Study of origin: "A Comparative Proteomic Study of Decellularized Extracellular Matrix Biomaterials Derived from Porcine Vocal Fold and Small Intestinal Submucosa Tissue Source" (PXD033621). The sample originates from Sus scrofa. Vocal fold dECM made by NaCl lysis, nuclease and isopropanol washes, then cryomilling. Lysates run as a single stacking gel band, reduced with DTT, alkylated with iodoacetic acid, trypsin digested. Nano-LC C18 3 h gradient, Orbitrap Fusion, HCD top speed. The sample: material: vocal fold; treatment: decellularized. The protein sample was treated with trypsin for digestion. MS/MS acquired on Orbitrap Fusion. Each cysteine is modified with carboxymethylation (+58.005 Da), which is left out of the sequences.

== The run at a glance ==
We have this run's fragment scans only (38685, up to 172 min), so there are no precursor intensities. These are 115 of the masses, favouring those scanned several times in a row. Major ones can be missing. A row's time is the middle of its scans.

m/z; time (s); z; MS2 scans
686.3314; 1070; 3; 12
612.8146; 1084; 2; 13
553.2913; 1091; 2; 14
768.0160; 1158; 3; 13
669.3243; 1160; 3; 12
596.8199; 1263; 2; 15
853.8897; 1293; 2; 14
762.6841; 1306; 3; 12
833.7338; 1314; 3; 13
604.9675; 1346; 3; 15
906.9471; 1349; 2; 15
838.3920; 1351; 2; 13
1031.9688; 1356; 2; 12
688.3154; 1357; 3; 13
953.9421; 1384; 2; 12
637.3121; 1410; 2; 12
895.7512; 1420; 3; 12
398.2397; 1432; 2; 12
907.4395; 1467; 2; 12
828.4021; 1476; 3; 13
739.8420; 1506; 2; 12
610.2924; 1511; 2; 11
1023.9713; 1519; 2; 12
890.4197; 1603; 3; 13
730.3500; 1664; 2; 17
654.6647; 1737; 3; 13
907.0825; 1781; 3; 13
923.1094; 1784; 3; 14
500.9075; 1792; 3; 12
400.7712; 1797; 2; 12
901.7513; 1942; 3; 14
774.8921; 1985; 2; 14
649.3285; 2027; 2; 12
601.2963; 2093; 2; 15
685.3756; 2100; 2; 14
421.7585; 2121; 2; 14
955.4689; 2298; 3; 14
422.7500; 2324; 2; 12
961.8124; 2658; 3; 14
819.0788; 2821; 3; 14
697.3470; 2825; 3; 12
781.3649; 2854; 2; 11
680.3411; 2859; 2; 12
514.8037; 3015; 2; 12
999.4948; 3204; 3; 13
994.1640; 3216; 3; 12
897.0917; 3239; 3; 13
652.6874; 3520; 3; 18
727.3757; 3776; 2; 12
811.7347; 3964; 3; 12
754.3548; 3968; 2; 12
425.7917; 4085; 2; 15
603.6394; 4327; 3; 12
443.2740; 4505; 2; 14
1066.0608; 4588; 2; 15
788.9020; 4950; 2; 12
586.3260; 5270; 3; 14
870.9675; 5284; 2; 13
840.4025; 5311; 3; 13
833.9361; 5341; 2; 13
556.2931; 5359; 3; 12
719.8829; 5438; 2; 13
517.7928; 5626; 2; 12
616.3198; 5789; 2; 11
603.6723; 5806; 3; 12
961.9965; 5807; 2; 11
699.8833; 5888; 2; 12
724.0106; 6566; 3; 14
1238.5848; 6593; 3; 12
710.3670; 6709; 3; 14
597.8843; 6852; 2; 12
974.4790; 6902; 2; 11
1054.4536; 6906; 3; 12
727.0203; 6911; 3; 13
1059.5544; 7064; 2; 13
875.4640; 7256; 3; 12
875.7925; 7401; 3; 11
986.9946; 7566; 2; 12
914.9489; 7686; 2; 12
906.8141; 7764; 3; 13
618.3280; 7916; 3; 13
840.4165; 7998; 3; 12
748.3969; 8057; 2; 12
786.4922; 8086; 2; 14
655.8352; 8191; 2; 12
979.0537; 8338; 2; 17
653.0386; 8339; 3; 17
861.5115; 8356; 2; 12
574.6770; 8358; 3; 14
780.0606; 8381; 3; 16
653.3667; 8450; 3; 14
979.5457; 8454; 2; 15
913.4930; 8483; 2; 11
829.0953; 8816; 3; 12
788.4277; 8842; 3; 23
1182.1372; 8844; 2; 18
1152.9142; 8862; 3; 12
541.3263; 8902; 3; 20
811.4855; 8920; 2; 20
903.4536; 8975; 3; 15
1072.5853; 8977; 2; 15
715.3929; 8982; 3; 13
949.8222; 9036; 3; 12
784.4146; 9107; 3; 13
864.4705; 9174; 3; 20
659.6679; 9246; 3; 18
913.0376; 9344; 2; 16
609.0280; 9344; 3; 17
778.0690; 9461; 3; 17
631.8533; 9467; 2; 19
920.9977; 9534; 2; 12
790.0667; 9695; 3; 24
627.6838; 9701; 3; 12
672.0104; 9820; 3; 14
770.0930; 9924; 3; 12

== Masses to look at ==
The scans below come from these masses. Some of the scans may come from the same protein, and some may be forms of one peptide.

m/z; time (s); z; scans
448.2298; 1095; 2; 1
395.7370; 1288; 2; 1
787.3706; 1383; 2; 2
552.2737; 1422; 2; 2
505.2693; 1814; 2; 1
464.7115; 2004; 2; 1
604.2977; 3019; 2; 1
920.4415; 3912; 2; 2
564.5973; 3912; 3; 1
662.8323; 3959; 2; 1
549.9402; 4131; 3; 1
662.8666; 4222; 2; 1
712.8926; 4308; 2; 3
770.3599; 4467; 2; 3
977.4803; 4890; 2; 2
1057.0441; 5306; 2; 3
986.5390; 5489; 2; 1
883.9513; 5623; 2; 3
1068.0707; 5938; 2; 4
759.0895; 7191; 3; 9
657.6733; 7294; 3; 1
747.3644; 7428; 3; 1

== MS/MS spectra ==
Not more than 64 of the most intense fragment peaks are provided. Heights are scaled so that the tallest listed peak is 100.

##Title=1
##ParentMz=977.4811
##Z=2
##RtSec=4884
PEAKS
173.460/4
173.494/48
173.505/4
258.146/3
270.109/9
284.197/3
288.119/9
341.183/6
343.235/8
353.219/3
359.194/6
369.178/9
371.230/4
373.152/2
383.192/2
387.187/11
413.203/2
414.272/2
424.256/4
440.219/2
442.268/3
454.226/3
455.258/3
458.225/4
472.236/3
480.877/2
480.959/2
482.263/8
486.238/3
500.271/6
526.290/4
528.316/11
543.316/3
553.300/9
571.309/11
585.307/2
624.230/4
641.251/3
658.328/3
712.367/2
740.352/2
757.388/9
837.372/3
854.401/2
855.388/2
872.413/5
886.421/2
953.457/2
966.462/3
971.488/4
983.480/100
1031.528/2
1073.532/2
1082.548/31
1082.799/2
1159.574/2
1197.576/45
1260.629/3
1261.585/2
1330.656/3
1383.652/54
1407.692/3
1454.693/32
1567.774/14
Marked peaks:
* 343.235 = y_3 +PVK
* 414.272 = y_4 +A
* 528.316 = y_6 +GG
* 886.421 = y_9 +END
* 983.480 = y_10 +P
* 1082.548 = y_11 +V
* 1383.652 = y_13 +WD
* 1454.693 = y_14 +A
* 1567.774 = y_15 +L
* 288.119 = b_3 +ESA
* 387.187 = b_4 +V
* 500.271 = b_5 +L
* 571.309 = b_6 +A
* 757.388 = b_7 +W
* 872.413 = b_8 +D
* 971.488 = b_9 +V
* 1197.576 = b_11 +PE
* 740.352 = y_8-NH3
* 966.462 = y_10-NH3
* 270.109 = b_3-H2O
* 369.178 = b_4-H2O
* 482.263 = b_5-H2O
* 553.300 = b_6-H2O
* 854.401 = b_8-H2O
* 359.194 = a_4
* 543.316 = a_6
* 258.146 = internal-SAV
* 284.197 = internal-AVL
* 371.230 = internal-SAVL
* 373.152 = internal-AWD
* 486.238 = internal-LAWD
Assignment: ESAVLAWDVPENDGGAPVK
Reliability: 99%
From: Titin (A0A480SN35)

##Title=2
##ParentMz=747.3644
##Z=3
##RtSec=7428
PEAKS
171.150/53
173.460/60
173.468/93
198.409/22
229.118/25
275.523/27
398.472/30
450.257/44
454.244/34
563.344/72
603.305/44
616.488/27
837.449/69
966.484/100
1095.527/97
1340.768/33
Marked peaks:
* 450.257 = y_4
* 563.344 = y_5 +I
* 837.449 = y_7 +CI
* 966.484 = y_8 +E
* 1095.527 = y_9 +E
* 603.305 = b_5
* 454.244 = b_4-H2O
* 171.150 = a_2
Assignment: VVWSMVSENLEECIITTTK
Reliability: 90%
From: Titin (A0A480SN35)

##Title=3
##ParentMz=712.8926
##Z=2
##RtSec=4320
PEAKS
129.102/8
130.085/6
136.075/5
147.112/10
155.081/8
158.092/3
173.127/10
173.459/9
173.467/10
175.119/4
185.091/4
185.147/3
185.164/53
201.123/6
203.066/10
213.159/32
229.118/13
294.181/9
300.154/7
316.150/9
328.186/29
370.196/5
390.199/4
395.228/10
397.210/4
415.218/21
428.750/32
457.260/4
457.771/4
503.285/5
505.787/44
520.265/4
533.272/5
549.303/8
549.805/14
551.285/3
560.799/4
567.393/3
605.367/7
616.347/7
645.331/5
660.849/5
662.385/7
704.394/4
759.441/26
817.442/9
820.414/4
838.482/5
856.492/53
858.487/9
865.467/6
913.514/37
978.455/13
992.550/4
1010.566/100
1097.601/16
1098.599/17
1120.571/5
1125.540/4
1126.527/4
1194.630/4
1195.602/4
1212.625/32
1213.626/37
Marked peaks:
* 147.112 = y_1 +K
* 294.181 = y_2 +F
* 395.228 = y_3 +T
* 605.367 = y_5 +PI
* 662.385 = y_6 +G
* 759.441 = y_7 +P
* 856.492 = y_8 +P
* 428.750 = y_8++
* 913.514 = y_9 +G
* 457.260 = y_9++
* 1010.566 = y_10 +P
* 505.787 = y_10++
* 1097.601 = y_11 +S
* 549.303 = y_11++
* 1212.625 = y_12 +D
* 213.159 = b_2 +VL
* 328.186 = b_3 +D
* 415.218 = b_4 +S
* 820.414 = b_9
* 129.102 = y_1-H2O
* 130.085 = y_1-NH3
* 838.482 = y_8-H2O
* 992.550 = y_10-H2O
* 1195.602 = y_12-NH3
* 397.210 = b_4-H2O
* 551.285 = b_6-H2O
* 185.164 = a_2
* 155.081 = internal-PG
* 185.091 = internal-SP
* 201.123 = internal-LD-CO
* 203.066 = internal-DS
* 229.118 = internal-LD
* 316.150 = internal-LDS
* 1098.599 = y_11 13C
* 1213.626 = y_12 13C
Assignment: VLDSPGPPGPITFK
Reliability: 99%
From: Titin (A0A480SN35)

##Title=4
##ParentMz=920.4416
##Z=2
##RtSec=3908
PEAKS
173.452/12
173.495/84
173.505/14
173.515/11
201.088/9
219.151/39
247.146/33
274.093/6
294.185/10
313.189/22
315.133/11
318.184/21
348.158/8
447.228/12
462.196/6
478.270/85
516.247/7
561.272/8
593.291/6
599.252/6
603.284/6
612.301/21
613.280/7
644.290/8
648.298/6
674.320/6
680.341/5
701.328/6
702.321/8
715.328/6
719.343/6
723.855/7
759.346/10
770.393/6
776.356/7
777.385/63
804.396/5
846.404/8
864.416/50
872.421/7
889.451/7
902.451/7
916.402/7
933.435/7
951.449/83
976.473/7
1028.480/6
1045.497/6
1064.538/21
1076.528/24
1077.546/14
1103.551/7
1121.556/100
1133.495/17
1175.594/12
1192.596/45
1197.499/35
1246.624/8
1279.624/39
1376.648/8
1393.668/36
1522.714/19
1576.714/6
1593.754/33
Marked peaks:
* 294.185 = y_2 +KF
* 478.270 = y_4 +PS
* 593.291 = y_5 +D
* 777.385 = y_7 +PS
* 864.416 = y_8 +S
* 951.449 = y_9 +S
* 1064.538 = y_10 +L
* 1121.556 = y_11 +G
* 1192.596 = y_12 +A
* 1279.624 = y_13 +S
* 1393.668 = y_14 +N
* 1522.714 = y_15 +E
* 1593.754 = y_16 +A
* 247.146 = b_2 +VF
* 318.184 = b_3 +A
* 447.228 = b_4 +E
* 561.272 = b_5 +N
* 648.298 = b_6 +S
* 719.343 = b_7 +A
* 776.356 = b_8 +G
* 889.451 = b_9 +L
* 976.473 = b_10 +S
* 846.404 = y_8-H2O
* 933.435 = y_9-H2O
* 1103.551 = y_11-H2O
* 1376.648 = y_14-NH3
* 1576.714 = y_16-NH3
* 701.328 = b_7-H2O
* 702.321 = b_7-NH3
* 872.421 = b_9-NH3
* 1045.497 = b_11-H2O
* 219.151 = a_2
* 201.088 = internal-AE
* 313.189 = internal-PSK
* 315.133 = internal-AEN
* 348.158 = internal-FAE
* 612.301 = internal-PSDPSK
Assignment: VFAENSAGLSSPSDPSKF
Reliability: 99%
From: Titin (A0A480SN35)

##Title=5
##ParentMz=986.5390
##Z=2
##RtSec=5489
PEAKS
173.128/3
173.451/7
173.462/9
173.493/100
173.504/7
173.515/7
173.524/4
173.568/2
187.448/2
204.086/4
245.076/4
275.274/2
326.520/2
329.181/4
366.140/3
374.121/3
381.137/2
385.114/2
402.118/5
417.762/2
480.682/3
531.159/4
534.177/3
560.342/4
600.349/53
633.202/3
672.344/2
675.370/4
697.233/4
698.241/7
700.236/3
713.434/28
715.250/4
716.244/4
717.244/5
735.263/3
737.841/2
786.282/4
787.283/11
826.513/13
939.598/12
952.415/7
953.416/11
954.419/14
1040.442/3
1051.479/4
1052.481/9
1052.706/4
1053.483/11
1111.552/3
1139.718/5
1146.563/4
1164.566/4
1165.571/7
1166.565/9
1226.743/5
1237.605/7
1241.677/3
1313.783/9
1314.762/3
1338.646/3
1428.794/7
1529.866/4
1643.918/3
Marked peaks:
* 600.349 = y_5
* 713.434 = y_6 +I
* 826.513 = y_7 +I
* 939.598 = y_8 +L
* 1139.718 = y_10 +SL
* 1226.743 = y_11 +S
* 1313.783 = y_12 +S
* 1428.794 = y_13 +D
* 1529.866 = y_14 +T
* 1643.918 = y_15 +N
* 329.181 = b_3 +SIQ
* 1146.563 = b_11
* 173.128 = a_2
Assignment: SIQNTDSSSLLIIPQVTR
Reliability: 99%
From: Titin (A0A480SN35)

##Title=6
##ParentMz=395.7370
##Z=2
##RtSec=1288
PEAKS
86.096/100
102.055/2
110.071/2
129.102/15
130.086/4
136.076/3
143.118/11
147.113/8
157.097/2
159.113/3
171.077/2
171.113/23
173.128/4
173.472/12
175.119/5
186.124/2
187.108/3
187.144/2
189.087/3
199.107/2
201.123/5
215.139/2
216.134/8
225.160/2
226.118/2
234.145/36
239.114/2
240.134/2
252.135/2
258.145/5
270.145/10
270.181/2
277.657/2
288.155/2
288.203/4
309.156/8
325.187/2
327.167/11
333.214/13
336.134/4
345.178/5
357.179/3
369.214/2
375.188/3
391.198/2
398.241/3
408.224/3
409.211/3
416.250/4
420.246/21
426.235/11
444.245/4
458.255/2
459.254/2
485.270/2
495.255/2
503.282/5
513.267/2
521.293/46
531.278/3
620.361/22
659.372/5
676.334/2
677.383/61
Marked peaks:
* 147.113 = y_1 +K
* 234.145 = y_2 +S
* 333.214 = y_3 +V
* 420.246 = y_4 +S
* 521.293 = y_5 +T
* 620.361 = y_6 +V
* 677.383 = y_7 +G
* 171.113 = b_2 +LG
* 270.181 = b_3 +V
* 129.102 = y_1-H2O
* 130.086 = y_1-NH3
* 216.134 = y_2-H2O
* 503.282 = y_5-H2O
* 659.372 = y_7-H2O
* 143.118 = a_2
* 157.097 = internal-GV
* 159.113 = internal-SV-CO
* 171.077 = internal-TS-H2O
* 173.128 = internal-VT-CO
* 187.108 = internal-SV
* 189.087 = internal-TS
* 201.123 = internal-VT
* 240.134 = internal-GVT-H2O
* 258.145 = internal-GVT
* 270.145 = internal-VTS-H2O
* 288.155 = internal-VTS
* 345.178 = internal-GVTS
* 375.188 = internal-TSVS
* 86.096 = Imm-L/I
Assignment: LGVTSVSK
Reliability: 99%
From: Titin (A0A480SN35)

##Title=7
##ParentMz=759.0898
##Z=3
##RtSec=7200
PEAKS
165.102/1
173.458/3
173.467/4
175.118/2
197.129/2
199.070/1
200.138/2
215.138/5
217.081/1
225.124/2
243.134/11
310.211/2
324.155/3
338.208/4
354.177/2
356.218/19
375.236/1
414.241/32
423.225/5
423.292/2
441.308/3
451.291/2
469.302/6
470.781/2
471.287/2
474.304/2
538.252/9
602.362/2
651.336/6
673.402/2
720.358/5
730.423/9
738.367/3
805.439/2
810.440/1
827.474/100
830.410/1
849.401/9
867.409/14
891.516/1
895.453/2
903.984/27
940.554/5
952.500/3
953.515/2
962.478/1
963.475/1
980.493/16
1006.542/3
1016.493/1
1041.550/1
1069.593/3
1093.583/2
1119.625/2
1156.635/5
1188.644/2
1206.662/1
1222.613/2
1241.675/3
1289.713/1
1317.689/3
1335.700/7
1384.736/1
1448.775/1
Marked peaks:
* 175.118 = y_1 +R
* 375.236 = y_3 +TV
* 474.304 = y_4 +V
* 602.362 = y_5 +Q
* 673.402 = y_6 +A
* 730.423 = y_7 +G
* 827.474 = y_8 +P
* 414.241 = y_8++
* 940.554 = y_9 +I
* 470.781 = y_9++
* 1069.593 = y_10 +E
* 1156.635 = y_11 +S
* 1384.736 = y_13 +DL
* 903.984 = y_17++
* 243.134 = b_2 +EL
* 356.218 = b_3 +I
* 469.302 = b_4 +I
* 891.516 = b_8
* 1006.542 = b_9 +D
* 1119.625 = b_10 +L
* 1206.662 = b_11 +S
* 1335.700 = b_12 +E
* 1448.775 = b_13 +I
* 810.440 = y_8-NH3
* 225.124 = b_2-H2O
* 338.208 = b_3-H2O
* 451.291 = b_4-H2O
* 1188.644 = b_11-H2O
* 1317.689 = b_12-H2O
* 215.138 = a_2
* 441.308 = a_4
* 199.070 = internal-SE-H2O
* 217.081 = internal-SE
* 324.155 = internal-PPE
* 354.177 = internal-PGAQ
* 423.225 = internal-PPEV
* 538.252 = internal-PPEVD
* 651.336 = internal-PPEVDL
* 471.287 = y_9++ 13C
Assignment: ELIIPPEVDLSEIPGAQVTVR
Reliability: 99%
From: Titin (A0A480SN35)

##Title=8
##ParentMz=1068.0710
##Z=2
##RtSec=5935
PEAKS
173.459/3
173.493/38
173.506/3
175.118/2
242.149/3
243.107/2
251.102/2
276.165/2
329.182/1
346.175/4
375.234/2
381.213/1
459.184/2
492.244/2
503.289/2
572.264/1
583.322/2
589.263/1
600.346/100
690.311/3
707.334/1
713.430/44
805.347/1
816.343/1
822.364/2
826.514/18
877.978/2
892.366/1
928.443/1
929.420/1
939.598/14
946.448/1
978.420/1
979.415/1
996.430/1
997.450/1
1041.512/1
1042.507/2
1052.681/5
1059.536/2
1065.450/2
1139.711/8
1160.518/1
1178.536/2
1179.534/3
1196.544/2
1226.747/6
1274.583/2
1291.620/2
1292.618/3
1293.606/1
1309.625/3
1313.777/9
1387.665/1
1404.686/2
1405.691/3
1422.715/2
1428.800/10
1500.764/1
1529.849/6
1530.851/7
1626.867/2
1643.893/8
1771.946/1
Relative to scan 5, the neutral mass is about 163.06 Da heavier. Shared peaks include scan 5's y_7, y_8, y_10, y_11, y_12, y_13, y_14 and y_15. Moved by the same mass: that scan's b_3 to 492.244 (b_4 here), b_11 to 1309.625 (b_12 here).
Marked peaks:
* 175.118 = y_1 +R
* 276.165 = y_2 +T
* 375.234 = y_3 +V
* 503.289 = y_4 +Q
* 600.346 = y_5 +P
* 713.430 = y_6 +I
* 826.514 = y_7 +I
* 939.598 = y_8 +L
* 1052.681 = y_9 +L
* 1139.711 = y_10 +S
* 1226.747 = y_11 +S
* 1313.777 = y_12 +S
* 1428.800 = y_13 +D
* 1529.849 = y_14 +T
* 1643.893 = y_15 +N
* 1771.946 = y_16 +Q
* 251.102 = b_2 +YS
* 492.244 = b_4 +IQ
* 707.334 = b_6 +NT
* 822.364 = b_7 +D
* 996.430 = b_9 +SS
* 1196.544 = b_11 +SL
* 1309.625 = b_12 +L
* 1422.715 = b_13 +I
* 583.322 = y_5-NH3
* 1626.867 = y_15-NH3
* 346.175 = b_3-H2O
* 589.263 = b_5-NH3
* 690.311 = b_6-NH3
* 892.366 = b_8-NH3
* 978.420 = b_9-H2O
* 1065.450 = b_10-H2O
* 1178.536 = b_11-H2O
* 1291.620 = b_12-H2O
* 1404.686 = b_13-H2O
* 1405.691 = b_13-NH3
* 242.149 = internal-IQ
* 243.107 = internal-QN
* 329.182 = internal-SIQ
* 459.184 = internal-QNTD
* 979.415 = b_9-H2O 13C
* 1179.534 = b_11-H2O 13C
* 1292.618 = b_12-H2O 13C
* 1530.851 = y_14 13C
Assignment: YSIQNTDSSSLLIIPQVTR
Reliability: 99%
From: Titin (A0A480SN35)

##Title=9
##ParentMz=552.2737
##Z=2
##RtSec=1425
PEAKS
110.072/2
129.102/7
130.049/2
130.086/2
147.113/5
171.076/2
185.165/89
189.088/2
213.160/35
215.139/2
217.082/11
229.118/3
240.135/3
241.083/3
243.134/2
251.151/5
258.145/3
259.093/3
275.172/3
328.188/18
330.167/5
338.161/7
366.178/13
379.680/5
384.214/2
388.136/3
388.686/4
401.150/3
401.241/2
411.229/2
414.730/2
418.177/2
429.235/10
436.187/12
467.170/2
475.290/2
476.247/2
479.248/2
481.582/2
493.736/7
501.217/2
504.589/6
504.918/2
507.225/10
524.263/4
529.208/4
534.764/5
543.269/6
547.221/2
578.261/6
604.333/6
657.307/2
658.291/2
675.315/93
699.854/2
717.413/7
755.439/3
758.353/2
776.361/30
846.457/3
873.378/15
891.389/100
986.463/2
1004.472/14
Marked peaks:
* 147.113 = y_1 +K
* 275.172 = y_2 +Q
* 436.187 = y_3 +C
* 507.225 = y_4 +A
* 578.261 = y_5 +A
* 675.315 = y_6 +P
* 338.161 = y_6++
* 776.361 = y_7 +T
* 388.686 = y_7++
* 891.389 = y_8 +D
* 1004.472 = y_9 +L
* 213.160 = b_2 +VL
* 328.188 = b_3 +D
* 429.235 = b_4 +T
* 129.102 = y_1-H2O
* 130.086 = y_1-NH3
* 258.145 = y_2-NH3
* 418.177 = y_3-H2O
* 658.291 = y_6-NH3
* 758.353 = y_7-H2O
* 379.680 = y_7-H2O++
* 873.378 = y_8-H2O
* 986.463 = y_9-H2O
* 493.736 = y_9-H2O++
* 411.229 = b_4-H2O
* 185.165 = a_2
* 401.241 = a_4
* 543.269 = parent-H2O++
* 189.088 = internal-DT-CO
* 217.082 = internal-DT
* 229.118 = internal-LD
* 240.135 = internal-PAA
* 330.167 = internal-LDT
* 401.150 = internal-PAAC
* 529.208 = internal-PAACQ
Assignment: VLDTPAACQK
Reliability: 99%
From: Titin (A0A480SN35)

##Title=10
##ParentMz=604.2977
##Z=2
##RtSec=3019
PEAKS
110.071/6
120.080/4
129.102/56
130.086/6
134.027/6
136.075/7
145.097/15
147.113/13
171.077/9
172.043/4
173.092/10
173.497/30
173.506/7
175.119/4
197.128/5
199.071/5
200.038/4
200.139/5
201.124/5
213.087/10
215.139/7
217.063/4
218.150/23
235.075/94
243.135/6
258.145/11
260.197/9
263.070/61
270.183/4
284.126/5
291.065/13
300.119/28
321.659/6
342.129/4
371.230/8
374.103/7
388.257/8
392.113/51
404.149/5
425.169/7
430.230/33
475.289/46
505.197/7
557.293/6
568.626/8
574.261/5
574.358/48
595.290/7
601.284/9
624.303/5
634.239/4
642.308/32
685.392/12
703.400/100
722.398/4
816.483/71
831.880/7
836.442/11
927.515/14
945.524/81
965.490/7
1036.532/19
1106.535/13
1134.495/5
Marked peaks:
* 147.113 = y_1 +K
* 260.197 = y_2 +L
* 388.257 = y_3 +Q
* 475.289 = y_4 +S
* 574.358 = y_5 +V
* 703.400 = y_6 +E
* 816.483 = y_7 +I
* 945.524 = y_8 +E
* 1106.535 = y_9 +C
* 263.070 = b_2 +TC
* 392.113 = b_3 +E
* 505.197 = b_4 +I
* 634.239 = b_5 +E
* 129.102 = y_1-H2O
* 130.086 = y_1-NH3
* 371.230 = y_3-NH3
* 685.392 = y_6-H2O
* 927.515 = y_8-H2O
* 374.103 = b_3-H2O
* 235.075 = a_2
* 595.290 = parent-H2O++
* 215.139 = internal-EI-CO
* 243.135 = internal-EI
* 291.065 = internal-CE
* 404.149 = internal-CEI
Assignment: TCEIEVSQLK
Reliability: 99%
From: Titin (A0A480SN35)

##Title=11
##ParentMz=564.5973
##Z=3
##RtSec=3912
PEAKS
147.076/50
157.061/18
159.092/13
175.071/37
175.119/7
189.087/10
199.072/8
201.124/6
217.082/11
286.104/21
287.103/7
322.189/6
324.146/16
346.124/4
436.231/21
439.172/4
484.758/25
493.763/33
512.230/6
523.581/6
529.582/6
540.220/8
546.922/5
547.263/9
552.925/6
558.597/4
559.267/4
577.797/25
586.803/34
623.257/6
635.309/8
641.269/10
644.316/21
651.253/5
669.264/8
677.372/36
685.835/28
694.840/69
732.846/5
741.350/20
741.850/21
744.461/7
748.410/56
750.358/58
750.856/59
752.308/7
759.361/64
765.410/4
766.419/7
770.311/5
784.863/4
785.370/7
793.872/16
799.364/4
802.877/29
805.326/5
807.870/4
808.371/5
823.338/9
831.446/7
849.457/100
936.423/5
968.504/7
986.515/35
Marked peaks:
* 175.119 = y_1 +R
* 322.189 = y_2 +F
* 436.231 = y_3 +N
* 677.372 = y_5 +IQ
* 748.410 = y_6 +A
* 849.457 = y_7 +T
* 986.515 = y_8 +H
* 493.763 = y_8++
* 586.803 = y_9++ +W
* 644.316 = y_10++ +D
* 694.840 = y_11++ +T
* 759.361 = y_12++ +E
* 802.877 = y_13++ +S
* 175.071 = b_2 +SS
* 547.263 = y_4-NH3
* 831.446 = y_7-H2O
* 968.504 = y_8-H2O
* 484.758 = y_8-H2O++
* 577.797 = y_9-H2O++
* 635.309 = y_10-H2O++
* 685.835 = y_11-H2O++
* 750.358 = y_12-H2O++
* 793.872 = y_13-H2O++
* 157.061 = b_2-H2O
* 286.104 = b_3-H2O
* 147.076 = a_2
* 558.597 = parent-H2O+++
* 189.087 = internal-SE-CO
* 199.072 = internal-SE-H2O
* 217.082 = internal-SE
* 324.146 = internal-WH
* 346.124 = internal-ETD
* 439.172 = internal-DWH
* 540.220 = internal-TDWH
* 159.092 = Imm-W
* 750.856 = y_12-H2O++ 13C
Assignment: SSETDWHTAIQNFR
Reliability: 99%
From: Titin (A0A480SN35)

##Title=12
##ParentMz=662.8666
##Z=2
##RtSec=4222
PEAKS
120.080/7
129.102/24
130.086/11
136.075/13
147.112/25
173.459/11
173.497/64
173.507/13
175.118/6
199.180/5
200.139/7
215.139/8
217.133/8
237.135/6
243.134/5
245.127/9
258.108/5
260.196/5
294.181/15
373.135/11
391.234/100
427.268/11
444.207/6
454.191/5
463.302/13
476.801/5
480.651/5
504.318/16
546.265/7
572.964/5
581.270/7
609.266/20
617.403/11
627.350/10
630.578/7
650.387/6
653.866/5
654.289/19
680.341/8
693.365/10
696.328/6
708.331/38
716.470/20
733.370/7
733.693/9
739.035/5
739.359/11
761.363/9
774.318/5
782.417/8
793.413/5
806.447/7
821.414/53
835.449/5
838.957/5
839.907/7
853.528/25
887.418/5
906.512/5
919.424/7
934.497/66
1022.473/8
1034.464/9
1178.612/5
Marked peaks:
* 147.112 = y_1 +K
* 294.181 = y_2 +F
* 391.234 = y_3 +P
* 504.318 = y_4 +I
* 617.403 = y_5 +L
* 716.470 = y_6 +V
* 853.528 = y_7 +H
* 427.268 = y_7++
* 476.801 = y_8++ +V
* 627.350 = y_11++ +GED
* 258.108 = b_3 +AGE
* 373.135 = b_4 +D
* 609.266 = b_6 +VH
* 708.331 = b_7 +V
* 821.414 = b_8 +L
* 934.497 = b_9 +I
* 1178.612 = b_11 +PF
* 129.102 = y_1-H2O
* 130.086 = y_1-NH3
* 454.191 = b_5-H2O
* 581.270 = a_6
* 653.866 = parent-H2O++
* 217.133 = internal-PF-CO
* 237.135 = internal-VH
* 245.127 = internal-PF
* 463.302 = internal-HVLI
* 120.080 = Imm-F
Assignment: AGEDVHVLIPFK
Reliability: 99%
From: Titin (A0A480SN35)

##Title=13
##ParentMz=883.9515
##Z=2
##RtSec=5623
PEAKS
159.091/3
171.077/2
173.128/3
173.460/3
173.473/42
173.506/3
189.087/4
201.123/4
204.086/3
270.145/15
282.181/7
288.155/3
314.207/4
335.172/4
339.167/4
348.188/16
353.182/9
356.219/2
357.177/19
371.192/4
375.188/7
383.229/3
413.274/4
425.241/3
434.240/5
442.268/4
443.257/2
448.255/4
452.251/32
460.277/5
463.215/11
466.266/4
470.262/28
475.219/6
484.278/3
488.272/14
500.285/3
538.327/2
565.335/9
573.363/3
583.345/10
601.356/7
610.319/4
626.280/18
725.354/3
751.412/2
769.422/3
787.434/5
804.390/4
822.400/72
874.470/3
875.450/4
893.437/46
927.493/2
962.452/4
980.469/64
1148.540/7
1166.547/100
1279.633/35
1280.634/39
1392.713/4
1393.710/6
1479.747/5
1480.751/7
Marked peaks:
* 348.188 = y_4
* 463.215 = y_5 +D
* 626.280 = y_6 +Y
* 822.400 = y_8 +PV
* 893.437 = y_9 +A
* 980.469 = y_10 +S
* 1166.547 = y_11 +W
* 1279.633 = y_12 +I
* 1392.713 = y_13 +L
* 1479.747 = y_14 +S
* 189.087 = b_2 +ST
* 288.155 = b_3 +V
* 375.188 = b_4 +S
* 488.272 = b_5 +L
* 601.356 = b_6 +I
* 787.434 = b_7 +W
* 874.470 = b_8 +S
* 804.390 = y_8-H2O
* 962.452 = y_10-H2O
* 1148.540 = y_11-H2O
* 171.077 = b_2-H2O
* 270.145 = b_3-H2O
* 357.177 = b_4-H2O
* 470.262 = b_5-H2O
* 583.345 = b_6-H2O
* 769.422 = b_7-H2O
* 927.493 = b_9-H2O
* 460.277 = a_5
* 573.363 = a_6
* 173.128 = internal-TV-CO
* 201.123 = internal-TV
* 314.207 = internal-SLI
* 413.274 = internal-VSLI
* 475.219 = internal-PVYD
* 500.285 = internal-SLIW
* 159.091 = Imm-W
* 1280.634 = y_12 13C
* 1393.710 = y_13 13C
* 1480.751 = y_14 13C
Assignment: STVSLIWSAPVYDGGSK
Reliability: 99%
From: Titin (A0A480SN35)

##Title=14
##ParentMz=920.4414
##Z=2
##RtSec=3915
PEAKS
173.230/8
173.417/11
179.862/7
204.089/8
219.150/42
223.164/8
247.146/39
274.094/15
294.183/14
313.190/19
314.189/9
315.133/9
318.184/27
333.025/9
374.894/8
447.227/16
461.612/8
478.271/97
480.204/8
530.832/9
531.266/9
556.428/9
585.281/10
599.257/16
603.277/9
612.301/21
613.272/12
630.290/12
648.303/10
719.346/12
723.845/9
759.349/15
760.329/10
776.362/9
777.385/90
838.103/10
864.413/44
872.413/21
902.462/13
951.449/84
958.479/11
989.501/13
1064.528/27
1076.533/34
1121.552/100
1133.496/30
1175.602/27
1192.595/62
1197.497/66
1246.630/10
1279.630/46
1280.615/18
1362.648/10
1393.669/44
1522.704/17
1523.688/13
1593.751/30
Same precursor as scan 4 and at about the same time. Recurring here: scan 4's y_9, y_10, y_11, y_12, y_13, y_14, y_15 and y_16.
Marked peaks:
* 294.183 = y_2 +KF
* 478.271 = y_4 +PS
* 777.385 = y_7 +PSD
* 864.413 = y_8 +S
* 951.449 = y_9 +S
* 1064.528 = y_10 +L
* 1121.552 = y_11 +G
* 1192.595 = y_12 +A
* 1279.630 = y_13 +S
* 1393.669 = y_14 +N
* 1522.704 = y_15 +E
* 1593.751 = y_16 +A
* 247.146 = b_2 +VF
* 318.184 = b_3 +A
* 447.227 = b_4 +E
* 648.303 = b_6 +NS
* 719.346 = b_7 +A
* 776.362 = b_8 +G
* 630.290 = b_6-H2O
* 872.413 = b_9-NH3
* 958.479 = b_10-H2O
* 219.150 = a_2
* 313.190 = internal-PSK
* 315.133 = internal-AEN
* 612.301 = internal-PSDPSK
Assignment: VFAENSAGLSSPSDPSKF
Reliability: 99%
From: Titin (A0A480SN35)

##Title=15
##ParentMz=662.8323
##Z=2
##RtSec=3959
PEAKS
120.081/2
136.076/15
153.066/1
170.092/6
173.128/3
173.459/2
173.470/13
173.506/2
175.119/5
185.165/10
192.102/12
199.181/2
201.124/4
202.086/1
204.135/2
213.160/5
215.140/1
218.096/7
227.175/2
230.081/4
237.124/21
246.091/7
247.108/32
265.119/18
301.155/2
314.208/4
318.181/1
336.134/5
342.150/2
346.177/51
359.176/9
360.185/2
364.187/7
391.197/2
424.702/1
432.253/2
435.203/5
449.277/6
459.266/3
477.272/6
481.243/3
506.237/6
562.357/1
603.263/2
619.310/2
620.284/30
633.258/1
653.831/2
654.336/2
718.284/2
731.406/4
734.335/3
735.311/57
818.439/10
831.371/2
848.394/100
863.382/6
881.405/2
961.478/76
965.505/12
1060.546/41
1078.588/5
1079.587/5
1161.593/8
Marked peaks:
* 175.119 = y_1 +R
* 336.134 = y_2 +C
* 435.203 = y_3 +V
* 506.237 = y_4 +A
* 620.284 = y_5 +N
* 735.311 = y_6 +D
* 848.394 = y_7 +L
* 424.702 = y_7++
* 961.478 = y_8 +I
* 481.243 = y_8++
* 1060.546 = y_9 +V
* 1161.593 = y_10 +T
* 265.119 = b_2 +YT
* 364.187 = b_3 +V
* 477.272 = b_4 +I
* 718.284 = y_6-NH3
* 831.371 = y_7-NH3
* 247.108 = b_2-H2O
* 346.177 = b_3-H2O
* 459.266 = b_4-H2O
* 237.124 = a_2
* 449.277 = a_4
* 653.831 = parent-H2O++
* 173.128 = internal-TV-CO
* 185.165 = internal-VI-CO
* 199.181 = internal-IL-CO
* 201.124 = internal-TV
* 213.160 = internal-VI
* 227.175 = internal-IL
* 314.208 = internal-TVI
* 136.076 = Imm-Y
* 654.336 = parent-H2O++ 13C
Assignment: YTVILDNAVCR
Reliability: 99%
From: Titin (A0A480SN35)
Probably co-isolated: NMLFSGTNIAAGK, charge 2, m/z 662.34; its peaks: y_2 204.135, b_2 246.091, b_3 359.176, y_8 731.406, y_9 818.439, y_10 965.505, y_11 1078.588

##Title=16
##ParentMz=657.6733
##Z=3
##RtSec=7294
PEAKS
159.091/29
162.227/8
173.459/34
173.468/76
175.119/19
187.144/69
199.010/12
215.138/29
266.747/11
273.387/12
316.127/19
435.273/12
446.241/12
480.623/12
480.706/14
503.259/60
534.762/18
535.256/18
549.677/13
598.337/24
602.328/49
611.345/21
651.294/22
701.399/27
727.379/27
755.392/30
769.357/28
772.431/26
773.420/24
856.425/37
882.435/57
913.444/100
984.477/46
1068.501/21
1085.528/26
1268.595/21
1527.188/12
Marked peaks:
* 175.119 = y_1 +R
* 435.273 = y_3 +IF
* 598.337 = y_4 +Y
* 727.379 = y_5 +E
* 856.425 = y_6 +E
* 913.444 = y_7 +G
* 984.477 = y_8 +A
* 1085.528 = y_9 +T
* 215.138 = b_2 +TL
* 1068.501 = y_9-NH3
* 534.762 = y_9-NH3++
* 611.345 = b_6-H2O
* 755.392 = b_8-H2O
* 187.144 = a_2
Assignment: TLEATISGLTAGEEYIFR
Reliability: 99%
From: Titin (A0A480SN35)

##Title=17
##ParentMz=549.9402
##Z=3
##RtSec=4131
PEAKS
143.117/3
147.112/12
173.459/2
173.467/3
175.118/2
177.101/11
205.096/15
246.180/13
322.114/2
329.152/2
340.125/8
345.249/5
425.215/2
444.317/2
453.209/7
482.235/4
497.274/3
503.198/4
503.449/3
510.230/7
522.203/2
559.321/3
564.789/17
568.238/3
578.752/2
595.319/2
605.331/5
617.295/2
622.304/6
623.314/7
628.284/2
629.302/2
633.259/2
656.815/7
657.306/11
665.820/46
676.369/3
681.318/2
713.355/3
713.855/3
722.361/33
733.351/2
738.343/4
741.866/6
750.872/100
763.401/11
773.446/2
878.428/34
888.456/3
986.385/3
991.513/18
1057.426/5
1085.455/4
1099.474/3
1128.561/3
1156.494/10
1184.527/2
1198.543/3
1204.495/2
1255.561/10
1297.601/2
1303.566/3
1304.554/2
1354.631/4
Marked peaks:
* 147.112 = y_1 +K
* 246.180 = y_2 +V
* 345.249 = y_3 +V
* 444.317 = y_4 +V
* 605.331 = y_5 +C
* 676.369 = y_6 +A
* 763.401 = y_7 +S
* 878.428 = y_8 +D
* 991.513 = y_9 +I
* 1128.561 = y_10 +H
* 564.789 = y_10++
* 622.304 = y_11++ +D
* 665.820 = y_12++ +S
* 722.361 = y_13++ +I
* 750.872 = y_14++ +G
* 205.096 = b_2 +FG
* 657.306 = b_6
* 329.152 = b_6++
* 1204.495 = b_11
* 1303.566 = b_12 +V
* 656.815 = y_12-H2O++
* 713.355 = y_13-H2O++
* 713.855 = y_13-NH3++
* 741.866 = y_14-H2O++
* 177.101 = a_2
* 629.302 = a_6
* 322.114 = internal-SDH-H2O
* 340.125 = internal-SDH
* 453.209 = internal-ISDH
Assignment: FGISDHIDSACVVVK
Reliability: 99%
From: Titin (A0A480SN35)

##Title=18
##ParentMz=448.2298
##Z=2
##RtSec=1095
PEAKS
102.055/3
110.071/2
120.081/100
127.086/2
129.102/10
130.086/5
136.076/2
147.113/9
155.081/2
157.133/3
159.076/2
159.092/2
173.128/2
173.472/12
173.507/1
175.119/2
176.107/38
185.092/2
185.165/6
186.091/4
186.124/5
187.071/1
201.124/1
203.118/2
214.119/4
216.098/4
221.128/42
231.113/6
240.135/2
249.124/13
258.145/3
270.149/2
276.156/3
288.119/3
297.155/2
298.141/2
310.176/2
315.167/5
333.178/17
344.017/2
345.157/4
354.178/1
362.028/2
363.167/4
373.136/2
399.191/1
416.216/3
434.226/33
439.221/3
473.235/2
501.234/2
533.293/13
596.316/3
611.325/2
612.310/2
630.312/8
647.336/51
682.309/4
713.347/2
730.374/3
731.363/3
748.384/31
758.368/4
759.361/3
Marked peaks:
* 147.113 = y_1 +K
* 276.156 = y_2 +E
* 333.178 = y_3 +G
* 434.226 = y_4 +T
* 533.293 = y_5 +V
* 647.336 = y_6 +N
* 748.384 = y_7 +T
* 249.124 = b_2 +FT
* 363.167 = b_3 +N
* 129.102 = y_1-H2O
* 130.086 = y_1-NH3
* 258.145 = y_2-H2O
* 315.167 = y_3-H2O
* 416.216 = y_4-H2O
* 630.312 = y_6-NH3
* 730.374 = y_7-H2O
* 731.363 = y_7-NH3
* 231.113 = b_2-H2O
* 345.157 = b_3-H2O
* 221.128 = a_2
* 439.221 = parent-H2O++
* 159.076 = internal-TG
* 173.128 = internal-VT-CO
* 186.124 = internal-NV-CO
* 187.071 = internal-GE
* 201.124 = internal-VT
* 214.119 = internal-NV
* 216.098 = internal-TN
* 288.119 = internal-TGE
* 102.055 = Imm-E
* 120.081 = Imm-F
Assignment: FTNVTGEK
Reliability: 99%
From: Titin (A0A480SN35)

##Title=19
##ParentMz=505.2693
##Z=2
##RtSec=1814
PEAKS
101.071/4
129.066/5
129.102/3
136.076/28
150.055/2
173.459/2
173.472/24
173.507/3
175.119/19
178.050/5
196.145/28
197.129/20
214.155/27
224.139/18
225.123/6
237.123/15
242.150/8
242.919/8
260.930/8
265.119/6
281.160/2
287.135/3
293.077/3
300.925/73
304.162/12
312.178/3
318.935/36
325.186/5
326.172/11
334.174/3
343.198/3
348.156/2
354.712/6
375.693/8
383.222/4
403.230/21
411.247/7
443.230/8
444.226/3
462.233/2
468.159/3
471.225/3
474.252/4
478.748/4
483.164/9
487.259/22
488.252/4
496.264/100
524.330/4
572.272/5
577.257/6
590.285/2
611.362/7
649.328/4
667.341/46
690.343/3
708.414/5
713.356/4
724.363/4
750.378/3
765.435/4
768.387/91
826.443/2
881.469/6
Marked peaks:
* 175.119 = y_1 +R
* 304.162 = y_2 +E
* 403.230 = y_3 +V
* 667.341 = y_5 +YT
* 334.174 = y_5++
* 768.387 = y_6 +T
* 881.469 = y_7 +L
* 242.150 = b_2 +QL
* 343.198 = b_3 +T
* 287.135 = y_2-NH3
* 649.328 = y_5-H2O
* 750.378 = y_6-H2O
* 375.693 = y_6-H2O++
* 224.139 = b_2-H2O
* 225.123 = b_2-NH3
* 325.186 = b_3-H2O
* 326.172 = b_3-NH3
* 488.252 = b_4-H2O
* 590.285 = b_5-NH3
* 101.071 = a_1
* 214.155 = a_2
* 496.264 = parent-H2O++
* 237.123 = internal-TY-CO
* 265.119 = internal-TY
* 136.076 = Imm-Y
Assignment: QLTYTVER
Reliability: 99%
From: Titin (A0A480SN35)

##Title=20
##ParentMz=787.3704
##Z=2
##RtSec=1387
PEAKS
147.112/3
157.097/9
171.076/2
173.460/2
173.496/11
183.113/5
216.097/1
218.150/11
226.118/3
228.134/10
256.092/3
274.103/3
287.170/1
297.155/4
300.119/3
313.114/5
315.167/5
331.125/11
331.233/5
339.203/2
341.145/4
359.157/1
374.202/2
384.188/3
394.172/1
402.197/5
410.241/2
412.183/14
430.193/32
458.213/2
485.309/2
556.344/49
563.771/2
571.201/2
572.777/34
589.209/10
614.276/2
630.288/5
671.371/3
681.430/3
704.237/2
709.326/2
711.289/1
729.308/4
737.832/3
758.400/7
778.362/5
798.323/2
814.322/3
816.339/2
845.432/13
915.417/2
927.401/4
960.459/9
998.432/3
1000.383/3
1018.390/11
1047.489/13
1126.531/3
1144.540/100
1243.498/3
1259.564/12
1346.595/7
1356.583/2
Marked peaks:
* 147.112 = y_1 +K
* 218.150 = y_2 +A
* 331.233 = y_3 +I
* 556.344 = y_5 +PQ
* 671.371 = y_6 +D
* 758.400 = y_7 +S
* 845.432 = y_8 +S
* 960.459 = y_9 +D
* 1047.489 = y_10 +S
* 1144.540 = y_11 +P
* 572.777 = y_11++
* 1259.564 = y_12 +D
* 630.288 = y_12++
* 1346.595 = y_13 +S
* 709.326 = y_14++ +A
* 737.832 = y_15++ +G
* 157.097 = b_2 +VG
* 228.134 = b_3 +A
* 315.167 = b_4 +S
* 430.193 = b_5 +D
* 614.276 = b_7 +PS
* 729.308 = b_8 +D
* 816.339 = b_9 +S
* 1018.390 = b_11 +SD
* 1243.498 = b_13 +PQ
* 1356.583 = b_14 +I
* 1126.531 = y_11-H2O
* 563.771 = y_11-H2O++
* 297.155 = b_4-H2O
* 412.183 = b_5-H2O
* 711.289 = b_8-H2O
* 798.323 = b_9-H2O
* 1000.383 = b_11-H2O
* 287.170 = a_4
* 402.197 = a_5
* 778.362 = parent-H2O++
* 216.097 = internal-GAS
* 226.118 = internal-PQ
* 256.092 = internal-ASD-H2O
* 274.103 = internal-ASD
* 300.119 = internal-SDP
* 331.125 = internal-GASD
* 339.203 = internal-PQI
* 341.145 = internal-DPQ
* 410.241 = internal-PQIA
* 589.209 = internal-PSDSSD
Assignment: VGASDPSDSSDPQIAK
Reliability: 99%
From: Titin (A0A480SN35)

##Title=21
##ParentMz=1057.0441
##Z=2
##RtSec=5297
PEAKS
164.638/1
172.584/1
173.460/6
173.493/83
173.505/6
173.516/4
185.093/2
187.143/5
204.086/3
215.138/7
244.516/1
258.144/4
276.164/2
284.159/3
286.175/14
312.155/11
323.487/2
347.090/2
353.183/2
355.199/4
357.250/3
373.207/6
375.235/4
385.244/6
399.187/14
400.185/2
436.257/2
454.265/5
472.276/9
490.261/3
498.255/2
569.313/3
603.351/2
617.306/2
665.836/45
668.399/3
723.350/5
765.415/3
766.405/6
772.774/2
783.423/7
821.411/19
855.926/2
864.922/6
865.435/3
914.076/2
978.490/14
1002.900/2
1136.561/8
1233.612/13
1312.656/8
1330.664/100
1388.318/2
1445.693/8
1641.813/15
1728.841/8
Marked peaks:
* 276.164 = y_2 +TR
* 375.235 = y_3 +V
* 490.261 = y_4 +D
* 603.351 = y_5 +I
* 766.405 = y_6 +Y
* 978.490 = y_8 +PD
* 1136.561 = y_10 +GT
* 1233.612 = y_11 +P
* 617.306 = y_11++
* 1330.664 = y_12 +P
* 665.836 = y_12++
* 1445.693 = y_13 +D
* 723.350 = y_13++
* 1641.813 = y_15 +PV
* 821.411 = y_15++
* 1728.841 = y_16 +S
* 864.922 = y_16++
* 215.138 = b_2 +TL
* 286.175 = b_3 +A
* 385.244 = b_4 +V
* 472.276 = b_5 +S
* 668.399 = b_7 +PV
* 783.423 = b_8 +D
* 1312.656 = y_12-H2O
* 855.926 = y_16-H2O++
* 454.265 = b_5-H2O
* 765.415 = b_8-H2O
* 187.143 = a_2
* 357.250 = a_4
* 185.093 = internal-SP
* 258.144 = internal-AVS
* 284.159 = internal-VSP
* 312.155 = internal-PVD
* 353.183 = internal-PPGT
* 355.199 = internal-AVSP
* 399.187 = internal-SPVD
Assignment: TLAVSPVDPPGTPDYIDVTR
Reliability: 99%
From: Titin (A0A480SN35)

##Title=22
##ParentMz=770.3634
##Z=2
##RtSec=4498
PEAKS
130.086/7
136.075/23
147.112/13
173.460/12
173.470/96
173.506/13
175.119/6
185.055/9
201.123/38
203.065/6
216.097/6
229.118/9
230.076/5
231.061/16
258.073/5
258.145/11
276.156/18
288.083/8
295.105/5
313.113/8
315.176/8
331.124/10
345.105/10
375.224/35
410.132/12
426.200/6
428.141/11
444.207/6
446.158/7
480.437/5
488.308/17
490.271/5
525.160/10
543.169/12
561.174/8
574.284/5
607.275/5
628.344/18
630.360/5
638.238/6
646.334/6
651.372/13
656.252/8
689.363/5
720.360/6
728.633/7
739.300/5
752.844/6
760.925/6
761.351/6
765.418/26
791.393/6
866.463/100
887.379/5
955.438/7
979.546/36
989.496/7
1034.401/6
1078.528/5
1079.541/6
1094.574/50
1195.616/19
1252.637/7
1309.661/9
Marked peaks:
* 147.112 = y_1 +K
* 276.156 = y_2 +E
* 375.224 = y_3 +V
* 488.308 = y_4 +I
* 651.372 = y_5 +Y
* 765.418 = y_6 +N
* 866.463 = y_7 +T
* 979.546 = y_8 +I
* 1094.574 = y_9 +D
* 1195.616 = y_10 +T
* 1252.637 = y_11 +G
* 1309.661 = y_12 +G
* 231.061 = b_2 +DD
* 288.083 = b_3 +G
* 345.105 = b_4 +G
* 561.174 = b_6 +TD
* 130.086 = y_1-NH3
* 258.145 = y_2-H2O
* 646.334 = y_12-H2O++
* 428.141 = b_5-H2O
* 543.169 = b_6-H2O
* 656.252 = b_7-H2O
* 1034.401 = b_10-H2O
* 203.065 = a_2
* 761.351 = parent-H2O++
* 201.123 = internal-DI-CO
* 216.097 = internal-TN
* 229.118 = internal-DI
* 230.076 = internal-DGG
* 331.124 = internal-DGGT
* 444.207 = internal-DITN
* 136.075 = Imm-Y
Assignment: DDGGTDITNYIVEK
Reliability: 99%
From: Titin (A0A480SN35)

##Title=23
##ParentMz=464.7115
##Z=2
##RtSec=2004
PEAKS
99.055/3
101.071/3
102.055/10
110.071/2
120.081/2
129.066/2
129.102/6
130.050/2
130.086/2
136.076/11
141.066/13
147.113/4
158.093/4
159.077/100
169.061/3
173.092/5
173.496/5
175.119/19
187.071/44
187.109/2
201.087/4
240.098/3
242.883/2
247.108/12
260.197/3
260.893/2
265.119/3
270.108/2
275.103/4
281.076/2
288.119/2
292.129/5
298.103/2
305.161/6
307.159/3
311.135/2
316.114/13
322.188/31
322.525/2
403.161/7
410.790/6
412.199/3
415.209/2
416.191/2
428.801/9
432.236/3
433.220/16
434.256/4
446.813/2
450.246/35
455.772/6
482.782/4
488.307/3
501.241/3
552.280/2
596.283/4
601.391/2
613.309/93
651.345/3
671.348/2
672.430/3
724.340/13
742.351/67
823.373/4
Marked peaks:
* 175.119 = y_1 +R
* 322.188 = y_2 +F
* 450.246 = y_3 +Q
* 613.309 = y_4 +Y
* 307.159 = y_4++
* 742.351 = y_5 +E
* 187.071 = b_2 +DA
* 316.114 = b_3 +E
* 158.093 = y_1-NH3
* 305.161 = y_2-NH3
* 432.236 = y_3-H2O
* 433.220 = y_3-NH3
* 596.283 = y_4-NH3
* 724.340 = y_5-H2O
* 169.061 = b_2-H2O
* 298.103 = b_3-H2O
* 159.077 = a_2
* 288.119 = a_3
* 173.092 = internal-AE-CO
* 201.087 = internal-AE
* 292.129 = internal-YQ
* 101.071 = Imm-Q
* 102.055 = Imm-E
* 120.081 = Imm-F
* 136.076 = Imm-Y
Assignment: DAEYQFR
Reliability: 99%
From: Titin (A0A480SN35)

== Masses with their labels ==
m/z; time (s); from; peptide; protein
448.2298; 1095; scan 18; FTNVTGEK; Titin (A0A480SN35)
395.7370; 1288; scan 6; LGVTSVSK; Titin (A0A480SN35)
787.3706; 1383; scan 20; VGASDPSDSSDPQIAK; Titin (A0A480SN35)
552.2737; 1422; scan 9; VLDTPAACQK; Titin (A0A480SN35)
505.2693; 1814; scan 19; QLTYTVER; Titin (A0A480SN35)
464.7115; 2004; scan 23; DAEYQFR; Titin (A0A480SN35)
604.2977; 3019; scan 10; TCEIEVSQLK; Titin (A0A480SN35)
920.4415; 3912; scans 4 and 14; VFAENSAGLSSPSDPSKF; Titin (A0A480SN35)
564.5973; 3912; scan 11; SSETDWHTAIQNFR; Titin (A0A480SN35)
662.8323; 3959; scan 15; YTVILDNAVCR; Titin (A0A480SN35)
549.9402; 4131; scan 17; FGISDHIDSACVVVK; Titin (A0A480SN35)
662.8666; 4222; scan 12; AGEDVHVLIPFK; Titin (A0A480SN35)
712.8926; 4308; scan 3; VLDSPGPPGPITFK; Titin (A0A480SN35)
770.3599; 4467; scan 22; DDGGTDITNYIVEK; Titin (A0A480SN35)
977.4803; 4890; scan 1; ESAVLAWDVPENDGGAPVK; Titin (A0A480SN35)
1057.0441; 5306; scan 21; TLAVSPVDPPGTPDYIDVTR; Titin (A0A480SN35)
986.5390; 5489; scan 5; SIQNTDSSSLLIIPQVTR; Titin (A0A480SN35)
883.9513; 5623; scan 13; STVSLIWSAPVYDGGSK; Titin (A0A480SN35)
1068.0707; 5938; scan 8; YSIQNTDSSSLLIIPQVTR; Titin (A0A480SN35)
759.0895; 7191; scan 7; ELIIPPEVDLSEIPGAQVTVR; Titin (A0A480SN35)
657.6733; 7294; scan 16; TLEATISGLTAGEEYIFR; Titin (A0A480SN35)
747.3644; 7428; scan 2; VVWSMVSENLEECIITTTK; Titin (A0A480SN35)

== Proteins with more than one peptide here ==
- Scans 1, 2, 3, 4, 5, 6, 7, 8, 9, 10, 11, 12, 13, 14, 15, 16, 17, 18, 19, 20, 21, 22 and 23: 22 peptides of Titin (A0A480SN35). These scans cover residues 20125-20142, 20900-20913, 20938-20953, 21067-21085, 21156-21163, 21425-21439, 21786-21804, 22060-22071, 22093-22111, 22137-22146, 22292-22301, 22331-22351, 22409-22419, 22499-22505, 22606-22643, 22836-22843, 23220-23233, 23375-23382, 23542-23555 and 23728-23744 of its 28113 residues.